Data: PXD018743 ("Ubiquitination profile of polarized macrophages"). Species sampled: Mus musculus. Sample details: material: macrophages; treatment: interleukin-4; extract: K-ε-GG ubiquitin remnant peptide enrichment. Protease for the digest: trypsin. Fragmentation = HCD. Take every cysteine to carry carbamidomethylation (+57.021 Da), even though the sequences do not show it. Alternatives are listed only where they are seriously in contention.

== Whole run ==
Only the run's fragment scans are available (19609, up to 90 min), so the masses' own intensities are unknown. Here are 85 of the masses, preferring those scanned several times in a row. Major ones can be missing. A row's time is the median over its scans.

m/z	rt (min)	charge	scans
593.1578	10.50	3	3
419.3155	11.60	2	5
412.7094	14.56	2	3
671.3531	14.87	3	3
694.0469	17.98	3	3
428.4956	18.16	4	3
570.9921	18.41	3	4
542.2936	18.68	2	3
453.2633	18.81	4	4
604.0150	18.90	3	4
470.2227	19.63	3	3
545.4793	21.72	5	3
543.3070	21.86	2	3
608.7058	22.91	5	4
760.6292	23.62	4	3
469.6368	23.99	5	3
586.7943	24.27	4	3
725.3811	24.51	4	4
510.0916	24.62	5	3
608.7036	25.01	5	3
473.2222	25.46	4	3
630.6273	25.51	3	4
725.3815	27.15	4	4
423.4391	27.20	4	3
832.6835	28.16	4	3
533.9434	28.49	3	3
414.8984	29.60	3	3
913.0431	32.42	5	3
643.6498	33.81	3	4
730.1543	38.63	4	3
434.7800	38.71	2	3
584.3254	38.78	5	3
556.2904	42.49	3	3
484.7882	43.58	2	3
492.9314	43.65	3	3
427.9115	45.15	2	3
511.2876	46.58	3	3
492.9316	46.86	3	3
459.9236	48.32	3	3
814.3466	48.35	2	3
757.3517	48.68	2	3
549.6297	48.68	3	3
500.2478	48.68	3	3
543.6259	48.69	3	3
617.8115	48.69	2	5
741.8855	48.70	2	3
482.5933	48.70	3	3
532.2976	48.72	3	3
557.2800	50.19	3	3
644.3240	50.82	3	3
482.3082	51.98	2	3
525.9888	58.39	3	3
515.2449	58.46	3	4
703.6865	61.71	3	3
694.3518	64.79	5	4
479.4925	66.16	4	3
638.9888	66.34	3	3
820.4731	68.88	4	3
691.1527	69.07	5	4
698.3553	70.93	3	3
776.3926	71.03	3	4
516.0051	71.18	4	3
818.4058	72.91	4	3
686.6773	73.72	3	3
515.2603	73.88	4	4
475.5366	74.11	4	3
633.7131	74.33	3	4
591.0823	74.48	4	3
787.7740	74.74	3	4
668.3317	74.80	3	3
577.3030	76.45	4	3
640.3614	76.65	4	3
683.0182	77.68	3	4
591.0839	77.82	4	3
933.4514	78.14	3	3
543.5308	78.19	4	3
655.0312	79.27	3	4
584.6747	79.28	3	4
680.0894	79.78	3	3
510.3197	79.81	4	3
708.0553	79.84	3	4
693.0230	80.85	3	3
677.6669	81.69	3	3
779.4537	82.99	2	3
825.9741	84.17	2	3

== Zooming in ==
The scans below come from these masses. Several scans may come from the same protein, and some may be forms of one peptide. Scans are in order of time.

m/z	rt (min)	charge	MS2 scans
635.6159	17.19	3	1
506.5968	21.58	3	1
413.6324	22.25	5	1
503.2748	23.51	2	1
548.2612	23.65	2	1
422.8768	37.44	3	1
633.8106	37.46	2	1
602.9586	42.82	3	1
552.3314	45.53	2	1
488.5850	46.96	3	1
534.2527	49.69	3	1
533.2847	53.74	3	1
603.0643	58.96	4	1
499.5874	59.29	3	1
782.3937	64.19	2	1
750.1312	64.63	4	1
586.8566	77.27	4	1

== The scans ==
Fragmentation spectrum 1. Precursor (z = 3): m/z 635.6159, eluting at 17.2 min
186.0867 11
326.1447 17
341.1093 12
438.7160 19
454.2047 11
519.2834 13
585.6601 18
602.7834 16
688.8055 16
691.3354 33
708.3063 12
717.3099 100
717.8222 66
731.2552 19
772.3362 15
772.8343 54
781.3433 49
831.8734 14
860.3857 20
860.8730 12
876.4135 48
Sequence: GGAGTQGGDEAQGQGDDRTK (0.90)
Protein: E3 ubiquitin-protein ligase TRIM56 (Trim56, Q80VI1)
Peaks accounted for:
- 519.2834: y4
- 691.3354: y6
- 876.4135: y8
- 438.7160: y8^2+
- 602.7834: y11^2+
- 688.8055: y13^2+
- 717.3099: y14^2+
- 781.3433: y15^2+
- 831.8734: y16^2+
- 860.3857: y17^2+
- 186.0867: b3
- 708.3063: y14-H2O^2+
- 772.3362: y15-H2O^2+
- 772.8343: y15-NH3^2+
- 326.1447: b5-H2O
- 454.2047: b6-H2O

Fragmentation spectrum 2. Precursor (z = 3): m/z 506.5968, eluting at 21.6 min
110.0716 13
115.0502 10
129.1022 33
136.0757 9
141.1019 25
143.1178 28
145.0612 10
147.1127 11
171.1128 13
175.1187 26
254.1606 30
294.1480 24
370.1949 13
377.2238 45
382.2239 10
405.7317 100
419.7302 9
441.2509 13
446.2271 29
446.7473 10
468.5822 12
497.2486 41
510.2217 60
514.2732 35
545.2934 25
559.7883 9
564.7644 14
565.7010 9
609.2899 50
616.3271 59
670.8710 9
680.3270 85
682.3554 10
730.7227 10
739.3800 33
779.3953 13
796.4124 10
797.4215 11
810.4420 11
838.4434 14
Sequence: RPQDK[GG]VAVSEM[Oxidation]K (0.99)
Protein: Cytoplasmic aconitate hydratase (Aco1, P28271)
Peaks accounted for:
- 147.1127: y1
- 294.1480: y2
- 510.2217: y4
- 609.2899: y5
- 680.3270: y6
- 779.3953: y7
- 254.1606: b2
- 497.2486: b4
- 739.3800: b5
- 370.1949: b5^2+
- 838.4434: b6
- 419.7302: b6^2+
- 129.1022: y1-H2O
- 446.2271: y4-CH4SO
- 545.2934: y5-CH4SO
- 616.3271: y6-CH4SO
- 143.1178: VA-CO internal
- 171.1128: VA internal
- 682.3554: PQDK[GG]V internal

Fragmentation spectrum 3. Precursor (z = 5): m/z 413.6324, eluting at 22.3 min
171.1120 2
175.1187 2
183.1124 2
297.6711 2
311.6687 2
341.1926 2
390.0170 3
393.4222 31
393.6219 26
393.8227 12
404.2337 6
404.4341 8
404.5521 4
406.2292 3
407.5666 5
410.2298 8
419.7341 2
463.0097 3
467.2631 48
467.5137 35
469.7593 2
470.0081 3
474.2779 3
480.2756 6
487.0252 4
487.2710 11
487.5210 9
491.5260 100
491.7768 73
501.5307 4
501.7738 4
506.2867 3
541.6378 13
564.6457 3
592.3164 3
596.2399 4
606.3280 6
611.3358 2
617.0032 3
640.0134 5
Sequence: unknown

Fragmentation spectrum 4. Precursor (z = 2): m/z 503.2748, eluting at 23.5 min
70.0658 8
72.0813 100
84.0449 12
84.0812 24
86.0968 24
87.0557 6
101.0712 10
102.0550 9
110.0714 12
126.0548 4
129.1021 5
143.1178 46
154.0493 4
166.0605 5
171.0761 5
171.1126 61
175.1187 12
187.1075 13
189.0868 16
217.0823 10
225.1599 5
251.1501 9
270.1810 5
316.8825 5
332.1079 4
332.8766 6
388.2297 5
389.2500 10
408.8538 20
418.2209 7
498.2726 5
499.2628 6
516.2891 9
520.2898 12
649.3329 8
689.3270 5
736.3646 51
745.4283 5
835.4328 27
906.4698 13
Sequence: VAVSEMK[GG]K (0.95); or VAVSEMKK[GG] (0.05)
The fragments leave the site open.
Protein: Cytoplasmic aconitate hydratase (Aco1, P28271)
Peaks accounted for under the best match:
- 389.2500: y2
- 520.2898: y3
- 649.3329: y4
- 736.3646: y5
- 835.4328: y6
- 418.2209: y6^2+
- 906.4698: y7
- 171.1126: b2
- 270.1810: b3
- 129.1021: y1-H2O
- 143.1178: a2
- 187.1075: VS internal
- 189.0868: SE-CO internal
- 217.0823: SE internal
- 72.0813: immonium V
- 84.0449: immonium E-H2O
- 84.0812: immonium K-NH3
- 102.0550: immonium E

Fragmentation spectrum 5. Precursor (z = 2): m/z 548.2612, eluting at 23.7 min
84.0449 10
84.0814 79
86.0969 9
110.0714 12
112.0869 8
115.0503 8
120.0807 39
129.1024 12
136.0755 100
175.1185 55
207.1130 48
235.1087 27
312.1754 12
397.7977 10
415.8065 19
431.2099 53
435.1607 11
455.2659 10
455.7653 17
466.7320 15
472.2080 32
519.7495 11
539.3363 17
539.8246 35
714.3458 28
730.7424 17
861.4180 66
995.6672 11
Sequence: YAFK[GG]CHR (0.99)
Protein: Mitotic checkpoint protein BUB3 (Bub3, Q9WVA3)
Peaks accounted for:
- 175.1185: y1
- 312.1754: y2
- 472.2080: y3
- 714.3458: y4
- 861.4180: y5
- 431.2099: y5^2+
- 466.7320: y6^2+
- 235.1087: b2
- 207.1130: a2
- 110.0714: immonium H
- 112.0869: immonium R-NH3
- 120.0807: immonium F
- 136.0755: immonium Y

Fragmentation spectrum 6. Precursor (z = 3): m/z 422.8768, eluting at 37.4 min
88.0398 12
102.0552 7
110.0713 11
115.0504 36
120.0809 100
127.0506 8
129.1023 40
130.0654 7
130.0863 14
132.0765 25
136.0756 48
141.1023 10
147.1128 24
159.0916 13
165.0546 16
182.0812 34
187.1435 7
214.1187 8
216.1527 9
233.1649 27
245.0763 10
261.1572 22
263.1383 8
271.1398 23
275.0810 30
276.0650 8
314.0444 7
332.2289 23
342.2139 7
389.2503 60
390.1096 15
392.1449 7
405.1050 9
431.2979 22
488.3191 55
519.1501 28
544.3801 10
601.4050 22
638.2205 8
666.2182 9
Sequence: NCDEFLVK[GG]K (0.99)
Protein: Cytoplasmic aconitate hydratase (Aco1, P28271)
Peaks accounted for:
- 147.1128: y1
- 389.2503: y2
- 488.3191: y3
- 601.4050: y4
- 275.0810: b2
- 390.1096: b3
- 519.1501: b4
- 666.2182: b5
- 129.1023: y1-H2O
- 130.0863: y1-NH3
- 638.2205: a5
- 233.1649: FL-CO internal
- 245.0763: DE internal
- 261.1572: FL internal
- 276.0650: CD internal
- 342.2139: VK[GG] internal
- 392.1449: DEF internal
- 405.1050: CDE internal
- 88.0398: immonium D
- 102.0552: immonium E
- 120.0809: immonium F

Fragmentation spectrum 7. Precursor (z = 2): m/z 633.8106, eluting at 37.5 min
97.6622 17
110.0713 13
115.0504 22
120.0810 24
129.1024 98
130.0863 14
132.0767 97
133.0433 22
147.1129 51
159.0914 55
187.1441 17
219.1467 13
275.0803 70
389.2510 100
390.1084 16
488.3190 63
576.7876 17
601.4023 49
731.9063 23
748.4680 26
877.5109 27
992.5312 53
Same neutral mass as scan 6, in a different charge state and at about the same time. The peaks in common include scan 6's b2, b3, y1, y2, y3 and y4.
Sequence: NCDEFLVK[GG]K (0.99)
Protein: Cytoplasmic aconitate hydratase (Aco1, P28271)
Peaks accounted for:
- 147.1129: y1
- 389.2510: y2
- 488.3190: y3
- 601.4023: y4
- 748.4680: y5
- 877.5109: y6
- 992.5312: y7
- 576.7876: y8^2+
- 275.0803: b2
- 390.1084: b3
- 129.1024: y1-H2O
- 130.0863: y1-NH3
- 120.0810: immonium F
- 133.0433: immonium C(cam)

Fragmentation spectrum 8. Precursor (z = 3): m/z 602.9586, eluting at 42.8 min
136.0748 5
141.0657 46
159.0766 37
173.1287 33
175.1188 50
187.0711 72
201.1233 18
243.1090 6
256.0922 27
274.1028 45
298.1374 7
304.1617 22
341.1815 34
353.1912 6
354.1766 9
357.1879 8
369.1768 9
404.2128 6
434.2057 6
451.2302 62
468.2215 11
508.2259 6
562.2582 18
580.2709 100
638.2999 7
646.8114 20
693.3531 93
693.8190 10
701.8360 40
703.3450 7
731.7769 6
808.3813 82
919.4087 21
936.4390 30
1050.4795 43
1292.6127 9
Sequence: ADSLQK[GG]NQDLEFER (0.99)
Protein: Cytoplasmic aconitate hydratase (Aco1, P28271)
Peaks accounted for:
- 175.1188: y1
- 304.1617: y2
- 451.2302: y3
- 580.2709: y4
- 693.3531: y5
- 808.3813: y6
- 936.4390: y7
- 1050.4795: y8
- 1292.6127: y9
- 646.8114: y9^2+
- 187.0711: b2
- 274.1028: b3
- 434.2057: y3-NH3
- 562.2582: y4-H2O
- 919.4087: y7-NH3
- 638.2999: y9-NH3^2+
- 701.8360: y10-H2O^2+
- 256.0922: b3-H2O
- 369.1768: b4-H2O
- 159.0766: a2
- 173.1287: SL-CO internal
- 201.1233: SL internal
- 243.1090: NQ internal
- 357.1879: K[GG]N internal

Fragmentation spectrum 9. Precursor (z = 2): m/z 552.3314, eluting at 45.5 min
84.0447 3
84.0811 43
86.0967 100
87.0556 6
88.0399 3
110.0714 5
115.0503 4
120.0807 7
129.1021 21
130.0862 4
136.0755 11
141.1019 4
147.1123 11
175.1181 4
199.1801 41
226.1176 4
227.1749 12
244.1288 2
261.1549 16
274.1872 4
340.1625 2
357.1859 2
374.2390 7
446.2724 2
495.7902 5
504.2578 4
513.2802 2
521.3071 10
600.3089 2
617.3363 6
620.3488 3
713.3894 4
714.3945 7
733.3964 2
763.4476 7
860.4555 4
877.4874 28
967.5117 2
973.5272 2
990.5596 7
Sequence: LLNK[GG]FLNK (0.99)
Protein: Cytoplasmic aconitate hydratase (Aco1, P28271)
Peaks accounted for:
- 147.1123: y1
- 261.1549: y2
- 374.2390: y3
- 521.3071: y4
- 763.4476: y5
- 877.4874: y6
- 495.7902: y7^2+
- 227.1749: b2
- 129.1021: y1-H2O
- 130.0862: y1-NH3
- 244.1288: y2-NH3
- 860.4555: y6-NH3
- 713.3894: b5-NH3
- 199.1801: a2
- 357.1859: NK[GG] internal
- 504.2578: NK[GG]F internal
- 617.3363: LNK[GG]F internal
- 84.0811: immonium K-NH3
- 86.0967: immonium L/I
- 87.0556: immonium N
- 120.0807: immonium F

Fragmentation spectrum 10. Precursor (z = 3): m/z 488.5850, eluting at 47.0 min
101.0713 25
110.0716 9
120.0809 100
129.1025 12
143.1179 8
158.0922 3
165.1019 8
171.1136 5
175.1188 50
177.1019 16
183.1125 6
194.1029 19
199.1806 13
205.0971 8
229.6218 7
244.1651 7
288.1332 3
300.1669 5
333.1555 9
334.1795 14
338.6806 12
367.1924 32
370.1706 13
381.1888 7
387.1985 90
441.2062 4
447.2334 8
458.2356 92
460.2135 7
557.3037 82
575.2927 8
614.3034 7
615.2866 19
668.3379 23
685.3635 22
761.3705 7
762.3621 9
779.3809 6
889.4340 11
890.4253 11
Sequence: QGFK[GG]GFQVAPDR (0.99)
Protein: Cytoplasmic aconitate hydratase (Aco1, P28271)
Peaks accounted for:
- 175.1188: y1
- 387.1985: y3
- 194.1029: y3^2+
- 458.2356: y4
- 229.6218: y4^2+
- 557.3037: y5
- 685.3635: y6
- 668.3379: y11^2+
- 333.1555: b3
- 575.2927: b4
- 779.3809: b6
- 370.1706: y3-NH3
- 441.2062: y4-NH3
- 334.1795: y6-H2O^2+
- 614.3034: b5-H2O
- 615.2866: b5-NH3
- 761.3705: b6-H2O
- 762.3621: b6-NH3
- 381.1888: b6-H2O^2+
- 889.4340: b7-H2O
- 101.0713: a1
- 158.0922: a2
- 143.1179: VA-CO internal
- 171.1136: VA internal
- 177.1019: GF-CO internal
- 205.0971: GF internal
- 300.1669: K[GG]G internal
- 447.2334: GFK[GG] internal
- 120.0809: immonium F

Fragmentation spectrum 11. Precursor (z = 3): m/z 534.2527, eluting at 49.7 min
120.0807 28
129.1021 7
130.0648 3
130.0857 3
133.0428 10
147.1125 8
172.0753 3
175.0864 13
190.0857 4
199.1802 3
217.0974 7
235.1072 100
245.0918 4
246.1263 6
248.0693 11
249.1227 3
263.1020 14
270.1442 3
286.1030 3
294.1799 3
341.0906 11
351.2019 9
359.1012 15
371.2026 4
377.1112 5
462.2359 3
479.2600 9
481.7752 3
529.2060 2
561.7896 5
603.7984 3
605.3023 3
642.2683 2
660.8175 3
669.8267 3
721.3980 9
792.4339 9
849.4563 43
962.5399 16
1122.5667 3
Sequence: DFESCLGAK[GG]QGFK (0.99)
Protein: Cytoplasmic aconitate hydratase (Aco1, P28271)
Peaks accounted for:
- 147.1125: y1
- 294.1799: y2
- 351.2019: y3
- 479.2600: y4
- 721.3980: y5
- 792.4339: y6
- 849.4563: y7
- 962.5399: y8
- 481.7752: y8^2+
- 1122.5667: y9
- 561.7896: y9^2+
- 605.3023: y10^2+
- 669.8267: y11^2+
- 263.1020: b2
- 129.1021: y1-H2O
- 130.0857: y1-NH3
- 462.2359: y4-NH3
- 660.8175: y11-H2O^2+
- 245.0918: b2-H2O
- 235.1072: a2
- 248.0693: SC internal
- 359.1012: ESC-H2O internal
- 371.2026: K[GG]Q internal
- 377.1112: ESC internal
- 120.0807: immonium F
- 133.0428: immonium C(cam)

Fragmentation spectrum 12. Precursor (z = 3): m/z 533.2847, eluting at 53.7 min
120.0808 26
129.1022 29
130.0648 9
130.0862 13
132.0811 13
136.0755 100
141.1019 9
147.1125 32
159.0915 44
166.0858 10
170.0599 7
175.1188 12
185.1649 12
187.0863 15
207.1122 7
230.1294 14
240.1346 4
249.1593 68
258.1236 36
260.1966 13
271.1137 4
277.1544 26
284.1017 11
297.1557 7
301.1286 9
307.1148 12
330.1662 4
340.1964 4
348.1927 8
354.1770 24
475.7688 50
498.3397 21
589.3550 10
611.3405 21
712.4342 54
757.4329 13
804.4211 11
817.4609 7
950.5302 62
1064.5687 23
Sequence: LYAWNPK[GG]STYIK (0.99)
Protein: Cytoplasmic aconitate hydratase (Aco1, P28271)
Peaks accounted for:
- 147.1125: y1
- 260.1966: y2
- 611.3405: y5
- 950.5302: y7
- 475.7688: y7^2+
- 1064.5687: y8
- 277.1544: b2
- 348.1927: b3
- 129.1022: y1-H2O
- 130.0862: y1-NH3
- 249.1593: a2
- 230.1294: AW-CO internal
- 258.1236: AW internal
- 301.1286: WN internal
- 340.1964: PK[GG] internal
- 804.4211: PK[GG]STYI internal
- 136.0755: immonium Y
- 159.0915: immonium W

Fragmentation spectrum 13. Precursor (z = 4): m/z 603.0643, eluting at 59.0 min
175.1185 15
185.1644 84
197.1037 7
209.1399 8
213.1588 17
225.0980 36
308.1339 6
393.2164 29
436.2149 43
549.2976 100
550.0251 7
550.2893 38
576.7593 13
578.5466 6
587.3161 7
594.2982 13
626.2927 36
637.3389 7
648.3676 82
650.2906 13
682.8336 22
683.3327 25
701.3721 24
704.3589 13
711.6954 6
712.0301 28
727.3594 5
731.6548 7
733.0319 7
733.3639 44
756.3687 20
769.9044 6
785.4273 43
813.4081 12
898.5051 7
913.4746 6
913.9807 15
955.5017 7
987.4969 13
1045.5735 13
Sequence: VISHM[Oxidation]LSSHGGEIFLHVLSSSR (0.99)
Protein: Integrator complex subunit 13 (IntS13, Q8QZV7)
Peaks accounted for:
- 175.1185: y1
- 436.2149: y4
- 549.2976: y5
- 648.3676: y6
- 785.4273: y7
- 393.2164: y7^2+
- 898.5051: y8
- 1045.5735: y9
- 701.3721: y13^2+
- 769.9044: y14^2+
- 813.4081: y15^2+
- 913.4746: y17^2+
- 733.0319: y20^3+
- 550.0251: y20^4+
- 213.1588: b2
- 626.2927: b12^2+
- 682.8336: b13^2+
- 756.3687: b14^2+
- 185.1644: a2
- 197.1037: SH-CO internal
- 225.0980: SH internal
- 683.3327: b13^2+ iso1

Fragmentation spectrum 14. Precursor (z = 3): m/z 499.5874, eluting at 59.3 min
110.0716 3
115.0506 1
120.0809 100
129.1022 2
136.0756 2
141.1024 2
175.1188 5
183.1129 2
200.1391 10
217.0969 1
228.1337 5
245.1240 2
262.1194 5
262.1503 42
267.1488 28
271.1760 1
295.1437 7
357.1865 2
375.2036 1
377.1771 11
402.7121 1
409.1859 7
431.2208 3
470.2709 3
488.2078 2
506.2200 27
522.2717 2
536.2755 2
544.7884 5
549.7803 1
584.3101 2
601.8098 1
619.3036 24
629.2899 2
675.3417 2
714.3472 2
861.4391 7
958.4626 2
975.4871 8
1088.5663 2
Sequence: FFNLNK[GG]LEDSR (0.99)
Protein: Cytoplasmic aconitate hydratase (Aco1, P28271)
Peaks accounted for:
- 175.1188: y1
- 262.1503: y2
- 377.1771: y3
- 506.2200: y4
- 619.3036: y5
- 861.4391: y6
- 431.2208: y6^2+
- 975.4871: y7
- 1088.5663: y8
- 544.7884: y8^2+
- 601.8098: y9^2+
- 675.3417: y10^2+
- 295.1437: b2
- 409.1859: b3
- 522.2717: b4
- 245.1240: y2-NH3
- 488.2078: y4-H2O
- 958.4626: y7-NH3
- 536.2755: y8-NH3^2+
- 267.1488: a2
- 200.1391: NL-CO internal
- 228.1337: NL internal
- 262.1194: FN internal
- 357.1865: NK[GG] internal
- 375.2036: FNL internal
- 470.2709: LNK[GG] internal
- 584.3101: NLNK[GG] internal
- 120.0809: immonium F

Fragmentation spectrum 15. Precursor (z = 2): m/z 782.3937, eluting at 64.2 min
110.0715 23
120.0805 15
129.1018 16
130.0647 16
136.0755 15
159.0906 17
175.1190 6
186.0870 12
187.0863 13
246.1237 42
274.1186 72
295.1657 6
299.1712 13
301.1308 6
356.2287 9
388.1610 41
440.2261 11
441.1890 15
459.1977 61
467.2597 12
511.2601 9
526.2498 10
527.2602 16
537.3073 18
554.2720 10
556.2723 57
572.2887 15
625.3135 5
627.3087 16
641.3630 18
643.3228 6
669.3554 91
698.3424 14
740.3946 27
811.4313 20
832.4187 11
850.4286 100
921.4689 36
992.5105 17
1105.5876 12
Sequence: SWNALAAPSEK[GG]LY (0.99)
Protein: Cytoplasmic aconitate hydratase (Aco1, P28271)
Peaks accounted for:
- 295.1657: y2
- 537.3073: y3
- 850.4286: y6
- 921.4689: y7
- 992.5105: y8
- 1105.5876: y9
- 274.1186: b2
- 388.1610: b3
- 459.1977: b4
- 572.2887: b5
- 643.3228: b6
- 832.4187: y6-H2O
- 441.1890: b4-H2O
- 554.2720: b5-H2O
- 625.3135: b6-H2O
- 246.1237: a2
- 186.0870: NA internal
- 299.1712: NAL internal
- 301.1308: WN internal
- 356.2287: K[GG]L internal
- 556.2723: PSEK[GG] internal
- 669.3554: PSEK[GG]L internal
- 136.0755: immonium Y
- 159.0906: immonium W

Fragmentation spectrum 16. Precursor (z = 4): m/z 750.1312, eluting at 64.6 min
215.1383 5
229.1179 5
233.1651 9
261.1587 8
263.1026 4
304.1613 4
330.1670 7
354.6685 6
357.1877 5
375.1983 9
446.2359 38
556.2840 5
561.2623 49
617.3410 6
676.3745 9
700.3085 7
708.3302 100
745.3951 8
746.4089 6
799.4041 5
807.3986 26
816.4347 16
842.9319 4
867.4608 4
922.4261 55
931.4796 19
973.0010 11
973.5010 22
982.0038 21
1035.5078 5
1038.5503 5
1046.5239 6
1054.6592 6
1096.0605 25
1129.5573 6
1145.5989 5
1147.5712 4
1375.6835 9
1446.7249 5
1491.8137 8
Sequence: FLNK[GG]QAPQTVHLPSGETLDVFDAAER (0.99)
Protein: Cytoplasmic aconitate hydratase (Aco1, P28271)
Peaks accounted for:
- 304.1613: y2
- 446.2359: y4
- 561.2623: y5
- 708.3302: y6
- 354.6685: y6^2+
- 807.3986: y7
- 922.4261: y8
- 1035.5078: y9
- 261.1587: b2
- 375.1983: b3
- 617.3410: b4
- 745.3951: b5
- 816.4347: b6
- 1491.8137: b12
- 746.4089: b12^2+
- 931.4796: b16^2+
- 982.0038: b17^2+
- 1038.5503: b18^2+
- 1096.0605: b19^2+
- 1145.5989: b20^2+
- 357.1877: b3-H2O
- 799.4041: b6-NH3
- 973.0010: b17-H2O^2+
- 233.1651: a2
- 215.1383: TL internal
- 229.1179: LD internal
- 263.1026: FD internal
- 330.1670: TLD internal
- 556.2840: NK[GG]QA internal
- 676.3745: PQTVHL internal
- 973.5010: b17-H2O^2+ iso1

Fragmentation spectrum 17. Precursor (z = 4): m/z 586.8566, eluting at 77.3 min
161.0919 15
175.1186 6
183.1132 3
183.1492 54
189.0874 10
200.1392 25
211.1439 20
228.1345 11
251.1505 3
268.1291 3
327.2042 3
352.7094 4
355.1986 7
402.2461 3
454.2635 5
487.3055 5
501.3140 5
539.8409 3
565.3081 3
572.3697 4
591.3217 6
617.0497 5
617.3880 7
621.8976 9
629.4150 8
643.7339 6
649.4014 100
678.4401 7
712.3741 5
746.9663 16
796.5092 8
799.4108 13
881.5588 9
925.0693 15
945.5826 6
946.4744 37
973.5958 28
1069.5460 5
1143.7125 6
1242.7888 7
Sequence: STPLPSGLVHLVVVTSKKLVNR (0.99)
Protein: Uncharacterized protein KIAA2013 (Kiaa2013, Q91X21)
Peaks accounted for:
- 175.1186: y1
- 501.3140: y4
- 629.4150: y5
- 945.5826: y8
- 1143.7125: y10
- 572.3697: y10^2+
- 1242.7888: y11
- 621.8976: y11^2+
- 678.4401: y12^2+
- 746.9663: y13^2+
- 796.5092: y14^2+
- 881.5588: y16^2+
- 925.0693: y17^2+
- 617.0497: y17^3+
- 973.5958: y18^2+
- 649.4014: y18^3+
- 539.8409: y20^4+
- 189.0874: b2
- 268.1291: b3-H2O
- 565.3081: b6-H2O
- 161.0919: a2
- 183.1492: PL-CO internal
- 211.1439: PL internal
- 251.1505: HL internal
- 327.2042: LVN internal
- 355.1986: LPSG internal
- 454.2635: PSGLV internal
- 591.3217: PSGLVH internal
- 617.3880: y17^3+ iso1
Likely co-fragmented peptide: NIFSFYLNR [z=2] - b2 228.1345, y3 402.2461, y5 712.3741, y6 799.4108, y7 946.4744

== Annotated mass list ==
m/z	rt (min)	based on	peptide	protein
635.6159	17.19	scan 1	GGAGTQGGDEAQGQGDDRTK	Trim56
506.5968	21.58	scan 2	RPQDK[GG]VAVSEM[Oxidation]K	Aco1
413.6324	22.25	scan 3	unassigned	-
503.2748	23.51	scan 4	VAVSEMK[GG]K (site uncertain)	Aco1
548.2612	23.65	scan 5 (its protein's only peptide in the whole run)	YAFK[GG]CHR	Bub3 (rests on one peptide)
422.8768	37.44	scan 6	NCDEFLVK[GG]K	Aco1
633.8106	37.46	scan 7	NCDEFLVK[GG]K	Aco1
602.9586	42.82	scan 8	ADSLQK[GG]NQDLEFER	Aco1
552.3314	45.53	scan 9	LLNK[GG]FLNK	Aco1
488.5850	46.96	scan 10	QGFK[GG]GFQVAPDR	Aco1
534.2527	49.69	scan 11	DFESCLGAK[GG]QGFK	Aco1
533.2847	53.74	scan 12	LYAWNPK[GG]STYIK	Aco1
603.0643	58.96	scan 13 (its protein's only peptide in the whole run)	VISHM[Oxidation]LSSHGGEIFLHVLSSSR	IntS13 (rests on one peptide)
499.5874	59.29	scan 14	FFNLNK[GG]LEDSR	Aco1
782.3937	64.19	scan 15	SWNALAAPSEK[GG]LY	Aco1
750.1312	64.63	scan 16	FLNK[GG]QAPQTVHLPSGETLDVFDAAER	Aco1
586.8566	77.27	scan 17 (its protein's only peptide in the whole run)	STPLPSGLVHLVVVTSKKLVNR	Kiaa2013 (rests on one peptide)

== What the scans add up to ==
- Scans 2, 4, 6, 7, 8, 9, 10, 11, 12, 14, 15 and 16: 11 peptides of Cytoplasmic aconitate hydratase (Aco1, P28271). These scans cover residues 21-31, 49-57, 136-149, 375-408, 622-644 and 729-758 of its 889 residues.